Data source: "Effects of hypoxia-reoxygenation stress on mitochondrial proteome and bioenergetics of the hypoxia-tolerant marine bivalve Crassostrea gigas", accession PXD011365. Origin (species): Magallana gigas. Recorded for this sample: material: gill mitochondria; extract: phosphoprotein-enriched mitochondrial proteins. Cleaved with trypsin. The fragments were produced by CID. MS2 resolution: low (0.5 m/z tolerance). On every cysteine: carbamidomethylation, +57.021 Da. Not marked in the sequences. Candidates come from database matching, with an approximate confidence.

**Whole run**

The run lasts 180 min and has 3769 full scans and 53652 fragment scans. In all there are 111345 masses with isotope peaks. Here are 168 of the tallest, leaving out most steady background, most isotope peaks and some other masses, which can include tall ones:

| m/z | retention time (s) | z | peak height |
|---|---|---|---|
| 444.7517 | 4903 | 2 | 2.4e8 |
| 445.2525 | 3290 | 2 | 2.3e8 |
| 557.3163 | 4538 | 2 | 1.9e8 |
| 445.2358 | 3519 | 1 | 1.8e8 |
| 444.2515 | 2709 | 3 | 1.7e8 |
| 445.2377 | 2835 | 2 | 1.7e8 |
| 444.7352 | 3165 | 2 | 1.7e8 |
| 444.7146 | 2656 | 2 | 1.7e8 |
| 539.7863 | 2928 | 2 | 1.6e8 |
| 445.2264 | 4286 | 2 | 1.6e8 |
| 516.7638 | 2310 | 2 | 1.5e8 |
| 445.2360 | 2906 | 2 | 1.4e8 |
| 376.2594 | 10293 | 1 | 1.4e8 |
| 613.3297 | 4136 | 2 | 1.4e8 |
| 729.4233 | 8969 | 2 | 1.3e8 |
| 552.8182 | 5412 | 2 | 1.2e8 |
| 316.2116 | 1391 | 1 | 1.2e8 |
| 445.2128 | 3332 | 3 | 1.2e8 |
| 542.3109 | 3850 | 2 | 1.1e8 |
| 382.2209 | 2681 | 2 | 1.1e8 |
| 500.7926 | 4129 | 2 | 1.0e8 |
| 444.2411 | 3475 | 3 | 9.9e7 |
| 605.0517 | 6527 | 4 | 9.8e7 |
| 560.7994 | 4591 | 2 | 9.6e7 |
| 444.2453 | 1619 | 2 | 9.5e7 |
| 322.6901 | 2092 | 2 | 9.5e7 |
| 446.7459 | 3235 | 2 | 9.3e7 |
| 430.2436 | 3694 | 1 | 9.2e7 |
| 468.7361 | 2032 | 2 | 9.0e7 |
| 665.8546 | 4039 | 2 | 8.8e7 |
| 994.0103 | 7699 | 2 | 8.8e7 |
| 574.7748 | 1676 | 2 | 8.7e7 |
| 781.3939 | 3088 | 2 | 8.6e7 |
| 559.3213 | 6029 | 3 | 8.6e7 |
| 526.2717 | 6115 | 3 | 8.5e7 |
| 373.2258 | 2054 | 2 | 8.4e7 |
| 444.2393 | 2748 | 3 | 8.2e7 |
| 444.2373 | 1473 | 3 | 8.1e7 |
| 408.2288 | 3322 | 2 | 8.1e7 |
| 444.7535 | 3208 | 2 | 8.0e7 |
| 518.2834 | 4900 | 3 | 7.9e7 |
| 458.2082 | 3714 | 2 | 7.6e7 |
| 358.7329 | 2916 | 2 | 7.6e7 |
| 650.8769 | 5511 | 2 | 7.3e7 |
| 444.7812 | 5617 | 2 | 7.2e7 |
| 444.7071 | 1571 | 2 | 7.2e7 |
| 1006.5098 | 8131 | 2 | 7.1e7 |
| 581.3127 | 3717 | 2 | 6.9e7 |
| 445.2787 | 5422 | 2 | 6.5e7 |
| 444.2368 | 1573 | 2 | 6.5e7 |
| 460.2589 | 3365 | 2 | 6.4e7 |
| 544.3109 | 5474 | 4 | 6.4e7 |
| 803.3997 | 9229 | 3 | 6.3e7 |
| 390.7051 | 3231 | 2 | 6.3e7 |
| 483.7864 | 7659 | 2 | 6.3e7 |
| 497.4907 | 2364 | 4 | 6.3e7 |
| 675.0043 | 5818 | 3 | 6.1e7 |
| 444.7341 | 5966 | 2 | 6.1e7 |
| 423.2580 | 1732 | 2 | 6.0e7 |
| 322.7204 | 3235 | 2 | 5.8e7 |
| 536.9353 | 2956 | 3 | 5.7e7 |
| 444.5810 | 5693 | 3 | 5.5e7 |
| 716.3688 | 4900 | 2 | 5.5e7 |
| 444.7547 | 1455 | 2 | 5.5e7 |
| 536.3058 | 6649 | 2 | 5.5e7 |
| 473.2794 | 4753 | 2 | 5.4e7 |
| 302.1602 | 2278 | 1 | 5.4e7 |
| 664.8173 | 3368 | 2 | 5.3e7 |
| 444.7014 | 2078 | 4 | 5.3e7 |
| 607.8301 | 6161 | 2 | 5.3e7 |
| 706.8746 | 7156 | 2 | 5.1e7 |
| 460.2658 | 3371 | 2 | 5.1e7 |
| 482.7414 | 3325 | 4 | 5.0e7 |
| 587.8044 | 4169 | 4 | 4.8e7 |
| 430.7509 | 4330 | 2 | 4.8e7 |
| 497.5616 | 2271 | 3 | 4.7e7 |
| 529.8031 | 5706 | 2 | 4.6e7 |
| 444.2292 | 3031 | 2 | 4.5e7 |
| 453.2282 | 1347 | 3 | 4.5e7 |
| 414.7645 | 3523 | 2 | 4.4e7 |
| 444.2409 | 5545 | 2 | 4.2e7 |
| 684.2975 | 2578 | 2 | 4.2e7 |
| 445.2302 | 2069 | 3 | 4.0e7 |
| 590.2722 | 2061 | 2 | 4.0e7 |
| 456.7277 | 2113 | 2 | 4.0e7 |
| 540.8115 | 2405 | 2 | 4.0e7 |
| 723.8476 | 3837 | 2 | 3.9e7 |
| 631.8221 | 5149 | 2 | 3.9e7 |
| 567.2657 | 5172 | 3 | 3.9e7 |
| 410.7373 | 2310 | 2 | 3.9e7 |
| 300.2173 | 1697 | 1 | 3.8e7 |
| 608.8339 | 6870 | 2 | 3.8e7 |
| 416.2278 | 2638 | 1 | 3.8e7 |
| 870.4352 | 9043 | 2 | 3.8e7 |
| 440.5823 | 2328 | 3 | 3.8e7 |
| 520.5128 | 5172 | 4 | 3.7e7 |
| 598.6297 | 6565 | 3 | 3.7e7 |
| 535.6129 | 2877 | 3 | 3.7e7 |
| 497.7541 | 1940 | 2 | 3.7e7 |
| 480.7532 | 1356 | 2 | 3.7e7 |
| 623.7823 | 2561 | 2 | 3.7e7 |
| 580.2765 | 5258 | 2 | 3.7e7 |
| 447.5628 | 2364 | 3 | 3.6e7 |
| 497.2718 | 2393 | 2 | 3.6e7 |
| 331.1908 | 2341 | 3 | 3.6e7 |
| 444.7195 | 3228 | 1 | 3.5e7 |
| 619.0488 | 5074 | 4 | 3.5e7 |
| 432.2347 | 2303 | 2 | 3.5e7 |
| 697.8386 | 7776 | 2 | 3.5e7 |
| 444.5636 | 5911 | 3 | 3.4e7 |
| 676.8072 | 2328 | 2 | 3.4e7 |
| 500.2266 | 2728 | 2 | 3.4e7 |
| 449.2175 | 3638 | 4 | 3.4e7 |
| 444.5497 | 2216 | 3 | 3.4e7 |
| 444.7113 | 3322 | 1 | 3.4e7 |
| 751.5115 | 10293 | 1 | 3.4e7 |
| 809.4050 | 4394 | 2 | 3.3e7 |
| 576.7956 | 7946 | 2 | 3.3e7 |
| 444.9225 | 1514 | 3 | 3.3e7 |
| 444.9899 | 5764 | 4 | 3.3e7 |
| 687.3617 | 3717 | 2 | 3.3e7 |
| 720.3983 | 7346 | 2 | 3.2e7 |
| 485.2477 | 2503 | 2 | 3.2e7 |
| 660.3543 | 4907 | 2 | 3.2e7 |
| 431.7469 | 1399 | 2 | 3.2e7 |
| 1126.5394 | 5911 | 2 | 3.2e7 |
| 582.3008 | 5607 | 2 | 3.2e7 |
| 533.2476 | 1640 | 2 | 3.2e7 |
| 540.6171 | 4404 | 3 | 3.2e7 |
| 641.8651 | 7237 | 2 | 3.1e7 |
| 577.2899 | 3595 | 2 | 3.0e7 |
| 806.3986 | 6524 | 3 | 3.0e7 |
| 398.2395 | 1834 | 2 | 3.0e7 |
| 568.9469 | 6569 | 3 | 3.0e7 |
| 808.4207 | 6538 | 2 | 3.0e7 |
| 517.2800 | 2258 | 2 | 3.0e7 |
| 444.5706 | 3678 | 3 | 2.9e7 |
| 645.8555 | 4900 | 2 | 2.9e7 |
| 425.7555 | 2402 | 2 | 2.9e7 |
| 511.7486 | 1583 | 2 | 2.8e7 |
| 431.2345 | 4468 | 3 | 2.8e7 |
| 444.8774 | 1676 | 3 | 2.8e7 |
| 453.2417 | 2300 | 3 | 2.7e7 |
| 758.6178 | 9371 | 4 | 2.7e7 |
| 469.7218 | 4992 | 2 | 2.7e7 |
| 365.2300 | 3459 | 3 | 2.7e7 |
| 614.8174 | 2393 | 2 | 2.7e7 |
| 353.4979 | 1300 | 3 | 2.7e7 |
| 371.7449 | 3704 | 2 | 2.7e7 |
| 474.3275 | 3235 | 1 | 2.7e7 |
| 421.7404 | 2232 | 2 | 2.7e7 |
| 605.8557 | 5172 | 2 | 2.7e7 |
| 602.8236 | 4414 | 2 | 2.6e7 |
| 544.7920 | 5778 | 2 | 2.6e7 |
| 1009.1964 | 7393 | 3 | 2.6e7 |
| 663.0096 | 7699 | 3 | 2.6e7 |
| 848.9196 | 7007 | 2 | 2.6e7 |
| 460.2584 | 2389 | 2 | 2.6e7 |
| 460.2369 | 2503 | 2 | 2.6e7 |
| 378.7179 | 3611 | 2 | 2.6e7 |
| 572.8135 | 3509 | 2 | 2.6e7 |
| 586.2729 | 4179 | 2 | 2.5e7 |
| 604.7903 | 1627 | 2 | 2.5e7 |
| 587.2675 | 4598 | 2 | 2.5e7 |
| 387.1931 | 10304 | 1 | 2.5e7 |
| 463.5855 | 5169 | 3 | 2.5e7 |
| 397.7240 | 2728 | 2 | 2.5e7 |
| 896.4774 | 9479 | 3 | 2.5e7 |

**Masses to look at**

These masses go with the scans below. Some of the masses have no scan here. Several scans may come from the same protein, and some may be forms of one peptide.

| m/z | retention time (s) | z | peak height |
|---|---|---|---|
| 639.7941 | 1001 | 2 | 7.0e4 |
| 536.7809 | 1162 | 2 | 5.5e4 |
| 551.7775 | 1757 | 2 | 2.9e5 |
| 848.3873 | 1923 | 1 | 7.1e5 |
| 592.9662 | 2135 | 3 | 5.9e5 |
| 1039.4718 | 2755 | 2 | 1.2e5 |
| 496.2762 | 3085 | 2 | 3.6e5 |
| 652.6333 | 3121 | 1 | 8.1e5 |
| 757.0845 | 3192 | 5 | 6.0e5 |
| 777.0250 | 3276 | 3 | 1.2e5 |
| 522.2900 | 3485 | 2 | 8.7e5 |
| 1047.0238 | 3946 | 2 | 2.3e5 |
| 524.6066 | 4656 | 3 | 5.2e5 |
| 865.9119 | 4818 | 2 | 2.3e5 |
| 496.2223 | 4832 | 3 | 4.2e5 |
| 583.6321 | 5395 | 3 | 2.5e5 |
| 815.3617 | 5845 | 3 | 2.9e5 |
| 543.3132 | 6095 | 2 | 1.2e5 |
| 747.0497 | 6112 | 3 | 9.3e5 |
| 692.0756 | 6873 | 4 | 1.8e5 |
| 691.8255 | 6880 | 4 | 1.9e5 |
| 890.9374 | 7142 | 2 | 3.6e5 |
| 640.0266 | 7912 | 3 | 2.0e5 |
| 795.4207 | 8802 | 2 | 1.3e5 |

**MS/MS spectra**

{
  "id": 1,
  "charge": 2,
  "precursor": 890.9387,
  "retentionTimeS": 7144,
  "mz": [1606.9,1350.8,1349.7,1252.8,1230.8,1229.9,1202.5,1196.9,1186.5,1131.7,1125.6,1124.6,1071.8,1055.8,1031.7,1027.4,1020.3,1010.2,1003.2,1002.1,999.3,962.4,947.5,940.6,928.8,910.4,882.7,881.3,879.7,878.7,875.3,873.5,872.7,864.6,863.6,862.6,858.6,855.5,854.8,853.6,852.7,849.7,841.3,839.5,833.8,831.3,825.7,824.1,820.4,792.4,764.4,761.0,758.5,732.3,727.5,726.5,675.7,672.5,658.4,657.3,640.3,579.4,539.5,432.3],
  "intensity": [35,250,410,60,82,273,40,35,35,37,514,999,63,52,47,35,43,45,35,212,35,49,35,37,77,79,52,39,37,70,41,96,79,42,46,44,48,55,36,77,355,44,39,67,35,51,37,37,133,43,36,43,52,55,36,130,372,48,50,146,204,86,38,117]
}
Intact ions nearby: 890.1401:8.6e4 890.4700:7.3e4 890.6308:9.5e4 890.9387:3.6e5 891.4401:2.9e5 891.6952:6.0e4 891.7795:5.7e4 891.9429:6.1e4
Assignment: MEGNPQPSTLFSFAVR (confident, 99%)
Peak assignments: 432.3 [b4]; 579.4 [y5]; 640.3 [b6-NH3]; 657.3 [b6]; 658.4 [b6 isotope]; 675.7 [y12++]; 726.5 [y6]; 727.5 [y6 isotope]; 761.0 [y14++]; 839.5 [y7]; 841.3 [b8]; 940.6 [y8]; 1124.6 [y10]; 1125.6 [y10 isotope]; 1202.5 [b11]; 1252.8 [y11]; 1349.7 [y12]; 1350.8 [y12 isotope]; 1606.9 [b15]

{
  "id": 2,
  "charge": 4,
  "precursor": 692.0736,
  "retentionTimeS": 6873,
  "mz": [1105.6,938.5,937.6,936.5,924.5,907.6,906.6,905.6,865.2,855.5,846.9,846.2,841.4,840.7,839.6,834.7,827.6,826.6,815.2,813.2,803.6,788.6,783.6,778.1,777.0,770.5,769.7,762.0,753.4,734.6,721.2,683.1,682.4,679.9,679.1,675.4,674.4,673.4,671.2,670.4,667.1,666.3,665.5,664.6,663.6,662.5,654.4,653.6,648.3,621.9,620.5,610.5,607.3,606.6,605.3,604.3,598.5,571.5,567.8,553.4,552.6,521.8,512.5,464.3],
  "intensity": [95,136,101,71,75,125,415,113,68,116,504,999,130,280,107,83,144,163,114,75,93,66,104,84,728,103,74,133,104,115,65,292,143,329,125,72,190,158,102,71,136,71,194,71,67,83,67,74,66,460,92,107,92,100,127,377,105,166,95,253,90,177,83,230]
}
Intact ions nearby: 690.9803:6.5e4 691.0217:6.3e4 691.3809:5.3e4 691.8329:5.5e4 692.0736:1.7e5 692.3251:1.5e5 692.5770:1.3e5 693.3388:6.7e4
Assignment: DIGDKYMNFQYFTVDGNPDNVRR with an M+1 precursor (likely, 70%); else DIGDKYMN[+0.9840]FQYFTVDGNPDNVRR (unlikely, 20%); else DIGDKYMNFQ[+0.9840]YFTVDGNPDNVRR (unlikely, 5%)
Either deamidation, or the instrument picked a heavier isotope.
Peak assignments (best match): 571.5 [y10++]; 621.9 [y11++]; 648.3 [y16+++]; 762.0 [b12++]; 777.0 [y13++]; 846.2 [y21+++]; 937.6 [b8]

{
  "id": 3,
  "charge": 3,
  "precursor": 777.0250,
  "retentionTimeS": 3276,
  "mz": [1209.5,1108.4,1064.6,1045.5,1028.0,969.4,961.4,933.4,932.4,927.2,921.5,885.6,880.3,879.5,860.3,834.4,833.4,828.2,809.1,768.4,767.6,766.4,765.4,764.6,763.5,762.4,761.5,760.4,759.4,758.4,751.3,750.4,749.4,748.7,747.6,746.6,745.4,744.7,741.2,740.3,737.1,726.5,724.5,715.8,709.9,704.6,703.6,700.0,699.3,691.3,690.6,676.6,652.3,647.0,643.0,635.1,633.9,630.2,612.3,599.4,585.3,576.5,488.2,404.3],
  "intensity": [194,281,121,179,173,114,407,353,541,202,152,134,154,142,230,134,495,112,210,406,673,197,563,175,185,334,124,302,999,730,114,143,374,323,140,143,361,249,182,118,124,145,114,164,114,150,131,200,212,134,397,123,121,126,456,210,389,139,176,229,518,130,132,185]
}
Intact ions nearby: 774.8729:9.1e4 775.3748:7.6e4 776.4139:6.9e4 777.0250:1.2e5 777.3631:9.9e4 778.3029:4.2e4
Assignment: SNNGDKWEEHSIVASDDAVQK (confident, 99%)
Peak assignments: 488.2 [b5]; 599.4 [b10++ or b6-NH3]; 633.9 [b11-H2O++]; 643.0 [b11++]; 699.3 [b12++]; 762.4 [y7]; 763.5 [y7 isotope]; 828.2 [b15++]; 833.4 [y8]; 834.4 [y8 isotope]; 885.6 [b16++]; 921.5 [y16++]; 932.4 [y9]; 933.4 [y9 isotope]; 1028.0 [b19++]; 1045.5 [y10]; 1064.6 [y19++]

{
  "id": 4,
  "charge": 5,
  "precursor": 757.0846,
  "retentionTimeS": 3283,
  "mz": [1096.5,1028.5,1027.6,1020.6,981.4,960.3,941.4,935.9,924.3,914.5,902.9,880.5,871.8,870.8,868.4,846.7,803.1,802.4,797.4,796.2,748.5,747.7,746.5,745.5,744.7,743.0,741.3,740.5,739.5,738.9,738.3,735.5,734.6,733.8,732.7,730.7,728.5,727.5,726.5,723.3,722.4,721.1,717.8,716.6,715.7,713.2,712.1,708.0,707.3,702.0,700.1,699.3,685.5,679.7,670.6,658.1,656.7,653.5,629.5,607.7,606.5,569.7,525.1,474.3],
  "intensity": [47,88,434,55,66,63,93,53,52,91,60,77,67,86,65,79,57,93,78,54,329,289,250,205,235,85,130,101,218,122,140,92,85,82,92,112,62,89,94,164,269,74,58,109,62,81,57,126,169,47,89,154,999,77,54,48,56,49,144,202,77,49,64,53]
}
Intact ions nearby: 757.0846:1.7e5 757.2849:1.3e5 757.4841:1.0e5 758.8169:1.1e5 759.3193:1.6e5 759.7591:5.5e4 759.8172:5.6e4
Assignment: no confident match

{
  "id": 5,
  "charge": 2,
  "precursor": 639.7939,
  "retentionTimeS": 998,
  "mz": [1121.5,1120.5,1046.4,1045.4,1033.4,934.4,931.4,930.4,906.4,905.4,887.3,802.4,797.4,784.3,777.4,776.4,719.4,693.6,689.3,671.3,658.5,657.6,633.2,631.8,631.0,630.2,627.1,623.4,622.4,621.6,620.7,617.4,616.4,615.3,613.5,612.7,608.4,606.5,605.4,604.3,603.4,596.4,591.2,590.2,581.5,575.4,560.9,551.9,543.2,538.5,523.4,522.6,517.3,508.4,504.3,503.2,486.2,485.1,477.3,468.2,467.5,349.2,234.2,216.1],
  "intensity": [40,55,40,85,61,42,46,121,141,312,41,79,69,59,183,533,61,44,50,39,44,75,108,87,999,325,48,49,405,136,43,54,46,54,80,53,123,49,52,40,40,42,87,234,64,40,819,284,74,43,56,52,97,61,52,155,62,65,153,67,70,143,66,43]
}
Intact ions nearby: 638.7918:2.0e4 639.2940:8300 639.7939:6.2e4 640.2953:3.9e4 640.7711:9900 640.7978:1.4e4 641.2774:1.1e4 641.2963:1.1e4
Assignment: SASQEGELQDSK (confident, 99%)
Peak assignments: 216.1 [y2-H2O]; 234.2 [y2]; 349.2 [y3]; 477.3 [y4]; 485.1 [b5-H2O]; 503.2 [b5]; 504.3 [b5 isotope]; 517.3 [y9++]; 543.2 [b6-NH3]; 551.9 [y10-H2O++]; 560.9 [y10++]; 590.2 [y5]; 591.2 [y5 isotope]; 596.4 [y11++]; 631.0 [prec-H2O++]; 671.3 [b7-H2O]; 689.3 [b7]; 719.4 [y6]; 776.4 [y7]; 777.4 [y7 isotope]; 784.3 [b8-H2O]; 802.4 [b8]; 887.3 [y8-H2O]; 905.4 [y8]; 906.4 [y8 isotope]; 930.4 [b9]; 931.4 [b9 isotope]; 1033.4 [y9]; 1045.4 [b10]; 1046.4 [b10 isotope]; 1120.5 [y10]; 1121.5 [y10 isotope]

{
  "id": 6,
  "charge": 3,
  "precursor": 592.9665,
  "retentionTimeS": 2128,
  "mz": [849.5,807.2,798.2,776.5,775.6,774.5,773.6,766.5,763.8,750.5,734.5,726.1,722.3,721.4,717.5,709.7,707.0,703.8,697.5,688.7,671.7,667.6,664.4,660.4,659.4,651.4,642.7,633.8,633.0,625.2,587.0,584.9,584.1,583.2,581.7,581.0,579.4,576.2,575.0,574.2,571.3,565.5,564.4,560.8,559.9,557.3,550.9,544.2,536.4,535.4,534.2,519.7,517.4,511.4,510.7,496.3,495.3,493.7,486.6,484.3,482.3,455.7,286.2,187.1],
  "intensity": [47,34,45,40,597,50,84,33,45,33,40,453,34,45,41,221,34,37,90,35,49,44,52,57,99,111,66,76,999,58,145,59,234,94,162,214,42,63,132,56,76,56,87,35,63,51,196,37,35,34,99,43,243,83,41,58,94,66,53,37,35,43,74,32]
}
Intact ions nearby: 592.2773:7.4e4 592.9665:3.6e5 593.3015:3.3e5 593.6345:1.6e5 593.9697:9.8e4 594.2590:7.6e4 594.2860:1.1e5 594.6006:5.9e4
Assignment: QVVGEPEQHNPTNISK (confident, 99%)
Peak assignments: 495.3 [b5-H2O]; 517.4 [y14+++]; 519.7 [y9++]; 550.9 [b10-H2O++]; 584.1 [y10++]; 587.0 [prec-H2O+++]; 633.0 [y11++]; 659.4 [y6]; 697.5 [y12++]; 726.1 [y13++]; 773.6 [y7]; 774.5 [y7 isotope]; 775.6 [y14++]

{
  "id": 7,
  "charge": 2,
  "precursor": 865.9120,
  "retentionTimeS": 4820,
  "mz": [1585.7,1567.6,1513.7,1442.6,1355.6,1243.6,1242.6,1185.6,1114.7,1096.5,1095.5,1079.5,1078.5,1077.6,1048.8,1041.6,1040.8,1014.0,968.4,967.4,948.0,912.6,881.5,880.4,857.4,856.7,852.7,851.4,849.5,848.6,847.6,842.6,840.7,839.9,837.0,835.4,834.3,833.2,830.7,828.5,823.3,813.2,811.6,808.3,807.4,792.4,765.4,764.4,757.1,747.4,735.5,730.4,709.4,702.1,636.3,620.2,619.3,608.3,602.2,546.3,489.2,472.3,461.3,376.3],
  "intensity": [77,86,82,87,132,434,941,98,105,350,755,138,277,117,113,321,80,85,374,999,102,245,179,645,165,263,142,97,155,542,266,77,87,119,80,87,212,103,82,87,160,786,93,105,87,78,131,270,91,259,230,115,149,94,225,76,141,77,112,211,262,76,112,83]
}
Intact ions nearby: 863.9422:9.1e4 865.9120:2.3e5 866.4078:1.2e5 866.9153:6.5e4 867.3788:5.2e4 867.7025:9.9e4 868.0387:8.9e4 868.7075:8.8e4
Assignment: FNNLFQSGNYQEAAK (confident, 99%)
Peak assignments: 376.3 [b3]; 461.3 [a4]; 472.3 [b4-NH3]; 489.2 [b4]; 546.3 [y5]; 608.3 [a5]; 619.3 [b5-NH3]; 620.2 [b5-NH3 isotope]; 636.3 [b5]; 709.4 [y6]; 735.5 [y13++]; 747.4 [b6-NH3]; 764.4 [b6]; 765.4 [b6 isotope]; 792.4 [y14++]; 823.3 [y7]; 834.3 [b7-NH3]; 835.4 [b7-NH3 isotope]; 851.4 [b7]; 856.7 [prec-H2O++]; 880.4 [y8]; 881.5 [y8 isotope]; 967.4 [y9]; 968.4 [y9 isotope]; 1078.5 [y10-NH3]; 1079.5 [y10-NH3 isotope]; 1095.5 [y10]; 1096.5 [y10 isotope]; 1185.6 [b10]; 1242.6 [y11]; 1243.6 [y11 isotope]; 1355.6 [y12]; 1442.6 [b12]; 1513.7 [b13]; 1567.6 [b14-NH3]

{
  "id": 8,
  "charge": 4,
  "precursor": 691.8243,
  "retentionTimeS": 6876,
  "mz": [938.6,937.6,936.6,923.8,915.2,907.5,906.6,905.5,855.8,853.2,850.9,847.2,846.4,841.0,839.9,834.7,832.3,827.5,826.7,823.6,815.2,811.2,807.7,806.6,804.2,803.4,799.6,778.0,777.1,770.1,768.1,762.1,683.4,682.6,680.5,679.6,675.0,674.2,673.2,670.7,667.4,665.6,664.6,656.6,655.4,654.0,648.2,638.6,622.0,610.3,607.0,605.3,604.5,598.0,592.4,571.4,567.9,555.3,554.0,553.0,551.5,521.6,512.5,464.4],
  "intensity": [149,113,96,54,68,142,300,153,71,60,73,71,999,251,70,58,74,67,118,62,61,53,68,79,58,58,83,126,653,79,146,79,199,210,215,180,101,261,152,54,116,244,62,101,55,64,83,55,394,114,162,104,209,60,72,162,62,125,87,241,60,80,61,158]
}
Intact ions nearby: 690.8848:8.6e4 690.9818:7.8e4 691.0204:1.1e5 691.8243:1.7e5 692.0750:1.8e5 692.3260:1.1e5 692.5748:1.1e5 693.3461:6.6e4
Assignment: DIGDKYMNFQYFTVDGNPDNVRR (probable, 90%)
Peak assignments: 607.0 [b10++]; 610.3 [y15+++]; 622.0 [y11++]; 777.1 [y13++]; 841.0 [y14++]; 846.4 [y21+++]

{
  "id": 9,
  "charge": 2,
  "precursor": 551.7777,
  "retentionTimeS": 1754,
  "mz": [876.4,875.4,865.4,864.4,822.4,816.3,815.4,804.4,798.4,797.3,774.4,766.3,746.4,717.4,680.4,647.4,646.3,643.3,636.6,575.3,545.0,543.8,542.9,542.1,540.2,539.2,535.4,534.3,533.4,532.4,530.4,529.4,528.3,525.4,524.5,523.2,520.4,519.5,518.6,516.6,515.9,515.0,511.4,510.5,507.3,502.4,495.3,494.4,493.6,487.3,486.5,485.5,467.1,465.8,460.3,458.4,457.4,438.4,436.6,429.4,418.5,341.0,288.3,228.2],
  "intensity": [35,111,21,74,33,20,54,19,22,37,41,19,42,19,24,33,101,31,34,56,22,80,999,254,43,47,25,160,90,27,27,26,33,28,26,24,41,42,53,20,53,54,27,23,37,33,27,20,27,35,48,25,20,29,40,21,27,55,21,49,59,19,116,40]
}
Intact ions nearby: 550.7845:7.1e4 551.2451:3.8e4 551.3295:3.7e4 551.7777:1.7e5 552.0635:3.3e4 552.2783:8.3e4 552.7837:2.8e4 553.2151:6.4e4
Assignment: LNTQADGDIR (confident, 99%)
Peak assignments: 228.2 [b2]; 288.3 [y2 or y5++]; 457.4 [b4]; 460.3 [y4]; 528.3 [b5]; 542.9 [prec-H2O++]; 575.3 [y5]; 643.3 [b6]; 646.3 [y6]; 647.4 [y6 isotope]; 774.4 [y7]; 797.3 [b8-H2O]; 815.4 [b8]; 816.3 [b8 isotope]; 875.4 [y8]; 876.4 [y8 isotope]

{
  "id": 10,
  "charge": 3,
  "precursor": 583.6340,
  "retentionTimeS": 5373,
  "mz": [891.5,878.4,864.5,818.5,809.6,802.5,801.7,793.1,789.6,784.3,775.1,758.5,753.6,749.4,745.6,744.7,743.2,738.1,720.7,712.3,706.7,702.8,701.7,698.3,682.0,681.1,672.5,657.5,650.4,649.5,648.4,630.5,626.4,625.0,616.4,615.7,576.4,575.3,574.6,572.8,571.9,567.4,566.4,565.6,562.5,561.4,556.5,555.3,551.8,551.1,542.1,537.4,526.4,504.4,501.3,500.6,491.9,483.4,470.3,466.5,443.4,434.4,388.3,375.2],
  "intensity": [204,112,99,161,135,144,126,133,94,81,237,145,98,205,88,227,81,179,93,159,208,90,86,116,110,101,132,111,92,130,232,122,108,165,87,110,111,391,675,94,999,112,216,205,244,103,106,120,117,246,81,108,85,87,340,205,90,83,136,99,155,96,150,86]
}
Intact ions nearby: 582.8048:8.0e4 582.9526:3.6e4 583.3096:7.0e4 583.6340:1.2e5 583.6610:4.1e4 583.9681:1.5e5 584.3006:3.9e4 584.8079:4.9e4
Assignment: LSAHPDYTDTFLLQK (confident, 99%)
Peak assignments: 388.3 [y3]; 443.4 [b8++]; 501.3 [y4]; 625.0 [b11++]; 648.4 [y5]; 649.5 [y5 isotope]; 738.1 [b13++]; 749.4 [y6]; 775.1 [y13++]; 784.3 [b7]; 818.5 [y14++]; 864.5 [y7]

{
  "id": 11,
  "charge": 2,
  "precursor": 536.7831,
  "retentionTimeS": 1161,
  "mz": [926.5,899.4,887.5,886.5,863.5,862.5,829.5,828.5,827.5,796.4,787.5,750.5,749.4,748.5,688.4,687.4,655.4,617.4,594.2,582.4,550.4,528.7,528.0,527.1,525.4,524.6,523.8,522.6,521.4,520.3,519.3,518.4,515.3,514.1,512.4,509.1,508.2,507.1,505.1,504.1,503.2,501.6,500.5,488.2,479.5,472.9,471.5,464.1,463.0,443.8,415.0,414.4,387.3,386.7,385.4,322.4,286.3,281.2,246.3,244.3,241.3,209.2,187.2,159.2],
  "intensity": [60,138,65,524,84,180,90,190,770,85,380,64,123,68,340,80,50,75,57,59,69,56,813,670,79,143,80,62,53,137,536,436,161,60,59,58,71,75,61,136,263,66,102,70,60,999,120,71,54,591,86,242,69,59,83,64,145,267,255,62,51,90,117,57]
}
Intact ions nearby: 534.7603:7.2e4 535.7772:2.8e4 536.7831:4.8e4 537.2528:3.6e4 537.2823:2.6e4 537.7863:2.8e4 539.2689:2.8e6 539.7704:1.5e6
Assignment: SVVVDNTNPK (probable, 95%)
Peak assignments: 159.2 [a2]; 187.2 [b2]; 244.3 [y2]; 286.3 [b3]; 385.4 [b4]; 443.8 [y8++]; 500.5 [b5]; 528.0 [prec-H2O++]; 687.4 [a7]; 688.4 [y6]; 787.5 [y7]; 886.5 [y8]; 887.5 [y8 isotope]; 926.5 [b9]

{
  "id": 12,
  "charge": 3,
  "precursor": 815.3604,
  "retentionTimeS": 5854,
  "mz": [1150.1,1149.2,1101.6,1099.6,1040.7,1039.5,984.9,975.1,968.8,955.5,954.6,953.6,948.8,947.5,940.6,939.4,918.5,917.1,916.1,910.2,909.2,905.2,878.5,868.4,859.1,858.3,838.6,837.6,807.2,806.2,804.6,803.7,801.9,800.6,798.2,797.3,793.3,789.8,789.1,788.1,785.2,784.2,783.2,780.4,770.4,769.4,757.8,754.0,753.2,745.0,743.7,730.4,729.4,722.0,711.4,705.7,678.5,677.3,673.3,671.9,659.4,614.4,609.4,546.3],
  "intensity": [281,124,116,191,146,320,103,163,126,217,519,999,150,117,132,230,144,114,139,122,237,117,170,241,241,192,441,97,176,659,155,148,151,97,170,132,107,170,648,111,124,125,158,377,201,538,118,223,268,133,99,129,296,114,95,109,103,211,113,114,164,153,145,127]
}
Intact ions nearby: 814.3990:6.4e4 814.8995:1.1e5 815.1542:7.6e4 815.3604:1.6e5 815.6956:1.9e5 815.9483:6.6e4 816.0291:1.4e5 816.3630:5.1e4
Assignment: AGDKELDPEFDQCAVCIEGYK (confident, 99%)
Peak assignments: 609.4 [y5]; 614.4 [y10++ or b6]; 671.9 [y11++]; 673.3 [b12++]; 711.4 [b7-H2O]; 729.4 [b7]; 730.4 [b7 isotope]; 769.4 [y6]; 770.4 [y6 isotope]; 789.1 [b14++]; 838.6 [b15++]; 868.4 [y7]; 916.1 [y15++]; 918.5 [b16++]; 939.4 [y8]; 940.6 [y8 isotope]; 975.1 [b17++]; 1039.5 [b18++]; 1099.6 [y9]

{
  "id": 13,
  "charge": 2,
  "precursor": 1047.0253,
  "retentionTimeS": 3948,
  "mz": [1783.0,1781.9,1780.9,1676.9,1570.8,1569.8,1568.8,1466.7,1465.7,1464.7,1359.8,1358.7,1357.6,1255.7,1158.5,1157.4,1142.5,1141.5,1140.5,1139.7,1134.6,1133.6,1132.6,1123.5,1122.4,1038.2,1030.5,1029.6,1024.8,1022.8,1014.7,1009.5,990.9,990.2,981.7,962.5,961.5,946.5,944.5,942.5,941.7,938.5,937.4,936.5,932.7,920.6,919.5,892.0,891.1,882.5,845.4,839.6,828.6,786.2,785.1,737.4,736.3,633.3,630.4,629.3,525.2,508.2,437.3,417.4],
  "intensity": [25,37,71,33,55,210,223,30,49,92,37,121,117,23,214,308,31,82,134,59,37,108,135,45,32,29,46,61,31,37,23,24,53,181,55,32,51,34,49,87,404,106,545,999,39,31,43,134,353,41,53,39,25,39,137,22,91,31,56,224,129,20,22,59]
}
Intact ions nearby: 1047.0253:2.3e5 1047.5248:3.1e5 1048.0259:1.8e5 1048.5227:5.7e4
Assignment: NPTPDPNPQPVPPLPDNQR (confident, 99%)
Peak assignments: 508.2 [b5-NH3]; 525.2 [b5]; 629.3 [y5]; 630.4 [y5 isotope]; 736.3 [b7]; 737.4 [b7 isotope]; 785.1 [y14++]; 891.1 [y16++]; 919.5 [y8-NH3]; 920.6 [y8-NH3 isotope]; 936.5 [y8]; 937.4 [y8 isotope]; 941.7 [y17++]; 944.5 [b9-NH3]; 961.5 [b9]; 962.5 [b9 isotope]; 990.2 [y18++]; 1038.2 [prec-H2O++]; 1132.6 [y10]; 1133.6 [y10 isotope]; 1140.5 [b11-NH3]; 1141.5 [b11-NH3 isotope]; 1157.4 [b11]; 1158.5 [b11 isotope]; 1357.6 [y12]; 1358.7 [y12 isotope]; 1464.7 [b14]; 1465.7 [b14 isotope]; 1568.8 [y14]; 1569.8 [y14 isotope]; 1676.9 [b16]; 1780.9 [y16]; 1781.9 [y16 isotope]

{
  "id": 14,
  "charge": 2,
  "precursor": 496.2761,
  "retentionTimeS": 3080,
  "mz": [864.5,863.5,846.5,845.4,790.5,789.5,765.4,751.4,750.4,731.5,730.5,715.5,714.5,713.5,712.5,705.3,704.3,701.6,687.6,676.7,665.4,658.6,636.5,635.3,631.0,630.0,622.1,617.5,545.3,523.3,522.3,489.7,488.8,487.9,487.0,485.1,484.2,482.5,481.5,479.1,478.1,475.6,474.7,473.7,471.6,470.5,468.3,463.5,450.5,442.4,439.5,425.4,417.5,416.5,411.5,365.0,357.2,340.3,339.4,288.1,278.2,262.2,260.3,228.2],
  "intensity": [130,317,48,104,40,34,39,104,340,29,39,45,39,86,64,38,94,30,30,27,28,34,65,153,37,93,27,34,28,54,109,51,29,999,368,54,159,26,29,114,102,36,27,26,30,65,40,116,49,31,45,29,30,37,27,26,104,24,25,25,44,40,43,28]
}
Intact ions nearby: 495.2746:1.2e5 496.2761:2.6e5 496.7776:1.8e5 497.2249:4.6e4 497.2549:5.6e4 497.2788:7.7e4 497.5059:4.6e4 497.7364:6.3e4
Assignment: KIDLPYDK (confident, 99%)
Peak assignments: 262.2 [y2]; 357.2 [b3]; 487.0 [prec-H2O++]; 522.3 [y4]; 635.3 [y5]; 636.5 [y5 isotope]; 712.5 [b6-H2O]; 713.5 [b6-NH3]; 714.5 [b6-NH3 isotope]; 730.5 [b6]; 750.4 [y6]; 751.4 [y6 isotope]; 845.4 [b7]; 863.5 [y7]; 864.5 [y7 isotope]

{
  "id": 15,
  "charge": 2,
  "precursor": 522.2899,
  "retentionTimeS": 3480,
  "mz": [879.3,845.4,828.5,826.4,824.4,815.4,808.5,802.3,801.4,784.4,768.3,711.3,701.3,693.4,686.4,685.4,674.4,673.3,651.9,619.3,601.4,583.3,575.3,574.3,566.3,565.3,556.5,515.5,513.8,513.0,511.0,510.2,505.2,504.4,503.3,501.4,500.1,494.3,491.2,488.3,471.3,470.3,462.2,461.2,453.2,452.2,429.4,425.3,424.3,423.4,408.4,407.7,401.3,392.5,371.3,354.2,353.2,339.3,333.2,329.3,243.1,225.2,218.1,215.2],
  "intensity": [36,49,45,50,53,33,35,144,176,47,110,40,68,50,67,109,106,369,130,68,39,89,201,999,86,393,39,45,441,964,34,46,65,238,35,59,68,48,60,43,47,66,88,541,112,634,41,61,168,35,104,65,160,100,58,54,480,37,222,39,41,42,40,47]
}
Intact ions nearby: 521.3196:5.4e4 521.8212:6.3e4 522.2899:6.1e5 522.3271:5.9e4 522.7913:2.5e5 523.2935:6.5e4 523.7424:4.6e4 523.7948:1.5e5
Assignment: ELQVLQDAK (confident, 99%)
Peak assignments: 215.2 [a2]; 218.1 [y2]; 243.1 [b2]; 333.2 [y3]; 353.2 [b3-H2O]; 371.3 [b3]; 401.3 [y7++]; 452.2 [b4-H2O]; 461.2 [y4]; 462.2 [y4 isotope]; 470.3 [b4]; 513.0 [prec-H2O++]; 565.3 [b5-H2O]; 574.3 [y5]; 575.3 [y5 isotope]; 583.3 [b5]; 673.3 [y6]; 674.4 [y6 isotope]; 693.4 [b6-H2O]; 711.3 [b6]; 784.4 [y7-NH3]; 801.4 [y7]; 808.5 [b7-H2O]; 826.4 [b7]

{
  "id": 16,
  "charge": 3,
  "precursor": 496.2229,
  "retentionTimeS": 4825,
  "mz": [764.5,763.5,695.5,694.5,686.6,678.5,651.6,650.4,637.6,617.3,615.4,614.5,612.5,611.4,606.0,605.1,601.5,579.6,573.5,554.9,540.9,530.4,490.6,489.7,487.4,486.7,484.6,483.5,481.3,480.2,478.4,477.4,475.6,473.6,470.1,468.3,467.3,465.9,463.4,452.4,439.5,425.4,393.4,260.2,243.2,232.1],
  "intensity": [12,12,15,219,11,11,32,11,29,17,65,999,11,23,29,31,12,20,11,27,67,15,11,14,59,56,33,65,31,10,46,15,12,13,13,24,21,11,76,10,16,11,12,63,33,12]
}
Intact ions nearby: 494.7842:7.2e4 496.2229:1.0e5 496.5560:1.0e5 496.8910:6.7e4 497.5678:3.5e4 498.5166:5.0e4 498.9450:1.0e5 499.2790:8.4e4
Assignment: VCFDNSFSHFAR (confident, 99%)
Peak assignments: 260.2 [b2]; 483.5 [y8++]; 540.9 [y9++]; 614.5 [y10++]; 694.5 [y11++]

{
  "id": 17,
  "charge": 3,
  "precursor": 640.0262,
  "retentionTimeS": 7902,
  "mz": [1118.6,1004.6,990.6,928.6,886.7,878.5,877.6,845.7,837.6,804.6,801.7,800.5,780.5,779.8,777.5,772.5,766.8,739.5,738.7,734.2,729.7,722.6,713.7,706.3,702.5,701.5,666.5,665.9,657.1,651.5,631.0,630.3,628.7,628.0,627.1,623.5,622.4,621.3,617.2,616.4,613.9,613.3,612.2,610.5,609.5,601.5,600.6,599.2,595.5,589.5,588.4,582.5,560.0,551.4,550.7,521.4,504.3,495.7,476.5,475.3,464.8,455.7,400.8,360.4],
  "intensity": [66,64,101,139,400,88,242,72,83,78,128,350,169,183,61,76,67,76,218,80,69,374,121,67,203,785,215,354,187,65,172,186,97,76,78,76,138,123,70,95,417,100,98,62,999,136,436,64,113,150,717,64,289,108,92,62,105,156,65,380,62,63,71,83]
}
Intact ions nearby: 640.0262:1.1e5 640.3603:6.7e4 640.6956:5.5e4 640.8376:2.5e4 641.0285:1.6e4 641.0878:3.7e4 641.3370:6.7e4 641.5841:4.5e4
Assignment: KFEVNTSAIQVLIDNVK (confident, 99%)
Peak assignments: 360.4 [y3 or b6++]; 400.8 [y7++]; 464.8 [y8++]; 475.3 [y4]; 476.5 [y4 isotope]; 495.7 [b9++]; 504.3 [b4]; 521.4 [y9++]; 560.0 [b10++]; 588.4 [y5]; 589.5 [y5 isotope]; 600.6 [y11++]; 609.5 [b11++]; 657.1 [b12-H2O++]; 665.9 [b12++]; 701.5 [y6]; 702.5 [y6 isotope]; 713.7 [b13-H2O++]; 722.6 [b13++]; 779.8 [b14++]; 800.5 [y7]; 801.7 [y7 isotope]; 877.6 [b8 or b16-H2O++]; 886.7 [b16++]; 928.6 [y8]; 990.6 [b9]; 1118.6 [b10]

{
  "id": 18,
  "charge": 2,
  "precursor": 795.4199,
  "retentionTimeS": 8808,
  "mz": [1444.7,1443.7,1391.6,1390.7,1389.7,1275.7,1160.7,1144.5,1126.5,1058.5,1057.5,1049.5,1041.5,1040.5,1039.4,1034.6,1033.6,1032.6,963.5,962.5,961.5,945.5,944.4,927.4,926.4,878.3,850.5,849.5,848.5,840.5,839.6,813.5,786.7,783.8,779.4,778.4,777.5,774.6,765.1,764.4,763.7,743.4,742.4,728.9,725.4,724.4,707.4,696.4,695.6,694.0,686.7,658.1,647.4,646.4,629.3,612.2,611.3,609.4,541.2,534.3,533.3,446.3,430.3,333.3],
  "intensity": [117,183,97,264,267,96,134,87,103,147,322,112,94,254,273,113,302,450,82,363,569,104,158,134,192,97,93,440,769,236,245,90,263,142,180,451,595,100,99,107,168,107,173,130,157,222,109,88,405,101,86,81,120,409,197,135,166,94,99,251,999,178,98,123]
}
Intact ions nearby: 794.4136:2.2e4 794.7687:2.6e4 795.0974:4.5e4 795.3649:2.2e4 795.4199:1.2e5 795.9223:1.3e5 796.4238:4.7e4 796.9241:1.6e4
Assignment: TVNDQALAMLSLWK (confident, 99%)
Peak assignments: 333.3 [y2]; 430.3 [b4]; 446.3 [y3]; 533.3 [y4]; 534.3 [y4 isotope]; 541.2 [b5-NH3]; 611.3 [b6-H2O]; 629.3 [b6]; 646.4 [y5]; 647.4 [y5 isotope]; 695.6 [y12++]; 724.4 [b7-H2O]; 742.4 [b7]; 743.4 [b7 isotope]; 777.5 [y6]; 786.7 [prec-H2O++]; 813.5 [b8]; 848.5 [y7]; 849.5 [y7 isotope]; 926.4 [b9-H2O]; 944.4 [b9]; 945.5 [b9 isotope]; 961.5 [y8]; 962.5 [y8 isotope]; 1032.6 [y9]; 1033.6 [y9 isotope]; 1039.4 [b10-H2O]; 1057.5 [b10]; 1058.5 [b10 isotope]; 1126.5 [b11-H2O]; 1144.5 [b11]; 1160.7 [y10]; 1275.7 [y11]; 1389.7 [y12]; 1390.7 [y12 isotope]; 1443.7 [b13]; 1444.7 [b13 isotope]

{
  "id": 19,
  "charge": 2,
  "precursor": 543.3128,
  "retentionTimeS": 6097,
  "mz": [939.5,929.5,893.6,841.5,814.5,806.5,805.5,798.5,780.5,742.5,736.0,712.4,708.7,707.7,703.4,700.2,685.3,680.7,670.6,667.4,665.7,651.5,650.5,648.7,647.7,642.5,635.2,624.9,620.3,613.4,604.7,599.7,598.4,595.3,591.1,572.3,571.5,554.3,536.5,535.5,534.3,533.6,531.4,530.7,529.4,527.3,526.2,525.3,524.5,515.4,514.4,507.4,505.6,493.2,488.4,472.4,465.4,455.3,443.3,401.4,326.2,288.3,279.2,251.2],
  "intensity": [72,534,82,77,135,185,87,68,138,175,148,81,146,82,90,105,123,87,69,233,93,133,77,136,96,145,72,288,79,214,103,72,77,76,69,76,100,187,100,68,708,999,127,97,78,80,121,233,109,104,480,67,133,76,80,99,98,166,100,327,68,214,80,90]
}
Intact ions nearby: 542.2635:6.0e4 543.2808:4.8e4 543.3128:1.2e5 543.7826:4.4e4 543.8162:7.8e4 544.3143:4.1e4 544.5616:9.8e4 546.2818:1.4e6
Assignment: EDVEVLLIR (confident, 99%)
Peak assignments: 288.3 [y2]; 326.2 [b3-H2O]; 401.4 [y3]; 455.3 [b4-H2O]; 514.4 [y4]; 515.4 [y4 isotope]; 534.3 [prec-H2O++]; 554.3 [b5-H2O]; 572.3 [b5]; 613.4 [y5]; 667.4 [b6-H2O]; 685.3 [b6]; 742.5 [y6]; 780.5 [b7-H2O]; 798.5 [b7]; 841.5 [y7]; 893.6 [b8-H2O]; 939.5 [y8-NH3]

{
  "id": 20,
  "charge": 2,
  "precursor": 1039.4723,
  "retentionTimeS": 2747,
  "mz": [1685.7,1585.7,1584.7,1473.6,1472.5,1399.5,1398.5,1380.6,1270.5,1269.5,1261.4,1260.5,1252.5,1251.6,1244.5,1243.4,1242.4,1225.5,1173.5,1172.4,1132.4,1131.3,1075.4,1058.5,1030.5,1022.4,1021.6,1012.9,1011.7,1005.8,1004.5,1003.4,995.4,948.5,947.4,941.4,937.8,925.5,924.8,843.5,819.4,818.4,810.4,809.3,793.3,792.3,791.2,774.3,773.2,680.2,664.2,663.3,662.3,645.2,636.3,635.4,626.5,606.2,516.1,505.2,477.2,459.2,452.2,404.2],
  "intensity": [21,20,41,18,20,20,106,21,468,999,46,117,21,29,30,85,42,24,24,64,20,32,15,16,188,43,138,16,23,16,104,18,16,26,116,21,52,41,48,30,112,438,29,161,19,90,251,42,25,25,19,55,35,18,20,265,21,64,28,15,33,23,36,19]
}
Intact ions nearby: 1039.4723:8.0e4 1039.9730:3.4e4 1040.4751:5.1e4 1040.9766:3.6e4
Assignment: QTYTGEEPPQEPDTTTQR (confident, 99%)
Peak assignments: 404.2 [y3]; 477.2 [b4-NH3]; 505.2 [y4]; 606.2 [y5]; 635.4 [y11++]; 662.3 [b6-H2O]; 663.3 [b6-NH3]; 664.2 [b6-NH3 isotope]; 680.2 [b6]; 791.2 [b7-H2O]; 809.3 [b7]; 810.4 [b7 isotope]; 818.4 [y7]; 819.4 [y7 isotope]; 843.5 [y15++]; 924.8 [y16++]; 947.4 [y8]; 948.5 [y8 isotope]; 1003.4 [b9]; 1030.5 [prec-H2O++]; 1131.3 [b10]; 1132.4 [b10 isotope]; 1172.4 [y10]; 1173.5 [y10 isotope]; 1242.4 [b11-H2O]; 1243.4 [b11-NH3]; 1244.5 [b11-NH3 isotope]; 1251.6 [y11-H2O]; 1260.5 [b11]; 1261.4 [b11 isotope]; 1269.5 [y11]; 1270.5 [y11 isotope]; 1380.6 [y12-H2O]; 1398.5 [y12]; 1399.5 [y12 isotope]; 1472.5 [b13]; 1473.6 [b13 isotope]; 1584.7 [y14]; 1585.7 [y14 isotope]; 1685.7 [y15]

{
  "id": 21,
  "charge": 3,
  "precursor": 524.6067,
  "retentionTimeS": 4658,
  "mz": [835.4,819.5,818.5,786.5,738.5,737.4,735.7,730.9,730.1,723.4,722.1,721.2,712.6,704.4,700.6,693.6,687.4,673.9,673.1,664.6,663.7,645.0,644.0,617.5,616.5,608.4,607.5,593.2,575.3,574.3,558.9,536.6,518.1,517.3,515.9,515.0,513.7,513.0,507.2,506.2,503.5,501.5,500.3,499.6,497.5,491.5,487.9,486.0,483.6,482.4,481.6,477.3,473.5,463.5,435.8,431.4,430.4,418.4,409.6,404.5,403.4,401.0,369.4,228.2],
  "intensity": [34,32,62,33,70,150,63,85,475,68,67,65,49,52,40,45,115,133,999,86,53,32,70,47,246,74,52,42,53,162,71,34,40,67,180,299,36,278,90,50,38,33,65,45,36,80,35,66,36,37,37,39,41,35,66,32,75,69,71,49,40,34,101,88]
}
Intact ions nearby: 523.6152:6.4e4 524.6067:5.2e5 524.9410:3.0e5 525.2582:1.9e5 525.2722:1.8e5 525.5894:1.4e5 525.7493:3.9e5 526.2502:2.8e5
Assignment: LNLDHLEYGSPVSK (confident, 99%)
Peak assignments: 228.2 [b2]; 369.4 [y7++]; 430.4 [y4]; 517.3 [y5]; 574.3 [y6]; 593.2 [b5]; 616.5 [y11++]; 673.1 [y12++]; 730.1 [y13++]; 737.4 [y7]; 738.5 [y7 isotope]; 835.4 [b7]

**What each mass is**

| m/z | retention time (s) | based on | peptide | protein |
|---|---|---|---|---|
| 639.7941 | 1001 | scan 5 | SASQEGELQDSK | Vacuolar protein sorting-associated protein 35 (A0A8W8JWN6) |
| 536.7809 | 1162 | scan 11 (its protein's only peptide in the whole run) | SVVVDNTNPK | Bifunctional polynucleotide phosphatase/kinase (K1R6K9) (rests on one peptide) |
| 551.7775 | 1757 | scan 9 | LNTQADGDIR | Vacuolar protein sorting-associated protein 13A (A0A8W8JIM8) |
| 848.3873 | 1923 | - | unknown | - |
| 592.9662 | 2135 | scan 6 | QVVGEPEQHNPTNISK | RING-type domain-containing protein (A0A8W8L5W8) |
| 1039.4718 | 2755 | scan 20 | QTYTGEEPPQEPDTTTQR | Uncharacterized protein (A0A8W8J7T8) |
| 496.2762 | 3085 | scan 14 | KIDLPYDK | Heterogeneous nuclear ribonucleoprotein A/B (K1PNI6) |
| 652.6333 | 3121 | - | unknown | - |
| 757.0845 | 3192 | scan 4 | unknown | - |
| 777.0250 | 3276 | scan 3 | SNNGDKWEEHSIVASDDAVQK | Ankyrin-2 (K1Q086) |
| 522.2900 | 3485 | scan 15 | ELQVLQDAK | Non-neuronal cytoplasmic intermediate filament protein (K1PBC0) |
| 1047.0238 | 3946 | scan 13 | NPTPDPNPQPVPPLPDNQR | Uncharacterized protein (A0A8W8J7T8) |
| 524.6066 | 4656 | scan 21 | LNLDHLEYGSPVSK | Vacuolar protein sorting-associated protein 35 (A0A8W8JWN6) |
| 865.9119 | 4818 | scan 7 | FNNLFQSGNYQEAAK | Clathrin heavy chain (A0A8W8KCV2) |
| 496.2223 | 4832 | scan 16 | VCFDNSFSHFAR | Metalloendopeptidase (K1RCS8) |
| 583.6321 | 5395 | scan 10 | LSAHPDYTDTFLLQK | Uncharacterized protein (A0A8W8IL38) |
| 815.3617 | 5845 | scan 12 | AGDKELDPEFDQCAVCIEGYK | RING-type domain-containing protein (A0A8W8L5W8) |
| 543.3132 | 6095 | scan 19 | EDVEVLLIR | RING-type domain-containing protein (A0A8W8L5W8) |
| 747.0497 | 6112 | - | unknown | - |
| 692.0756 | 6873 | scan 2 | DIGDKYMNFQYFTVDGNPDNVRR with an M+1 precursor (uncertain) | 39S ribosomal protein L32, mitochondrial (K1P224) |
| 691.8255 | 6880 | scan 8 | DIGDKYMNFQYFTVDGNPDNVRR | 39S ribosomal protein L32, mitochondrial (K1P224) |
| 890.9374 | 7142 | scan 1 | MEGNPQPSTLFSFAVR | Clathrin heavy chain (A0A8W8KCV2) |
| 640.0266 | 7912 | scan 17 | KFEVNTSAIQVLIDNVK | Clathrin heavy chain (A0A8W8KCV2) |
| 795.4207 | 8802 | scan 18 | TVNDQALAMLSLWK | Ankyrin-2 (K1Q086) |

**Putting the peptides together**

- Scans 1, 7 and 17: 3 peptides of Clathrin heavy chain (A0A8W8KCV2, Magallana gigas). These scans cover residues 212-227, 374-388 and 1080-1096 of its 1686 residues.
- Scans 3 and 18: 2 peptides of Ankyrin-2 (CGI_10019530, K1Q086, Magallana gigas). These scans cover residues 1321-1341 and 1753-1766 of its 2733 residues.
- Scans 5 and 21: 2 peptides of Vacuolar protein sorting-associated protein 35 (A0A8W8JWN6, Magallana gigas). These scans cover residues 386-399 and 685-696 of its 798 residues.
- Scans 6, 12 and 19: 3 peptides of RING-type domain-containing protein (A0A8W8L5W8, Magallana gigas). These scans cover residues 211-226, 286-306 and 390-398 of its 464 residues.
- Scans 13 and 20: 2 peptides of Uncharacterized protein (A0A8W8J7T8, Magallana gigas). These scans cover residues 328-364 of its 440 residues.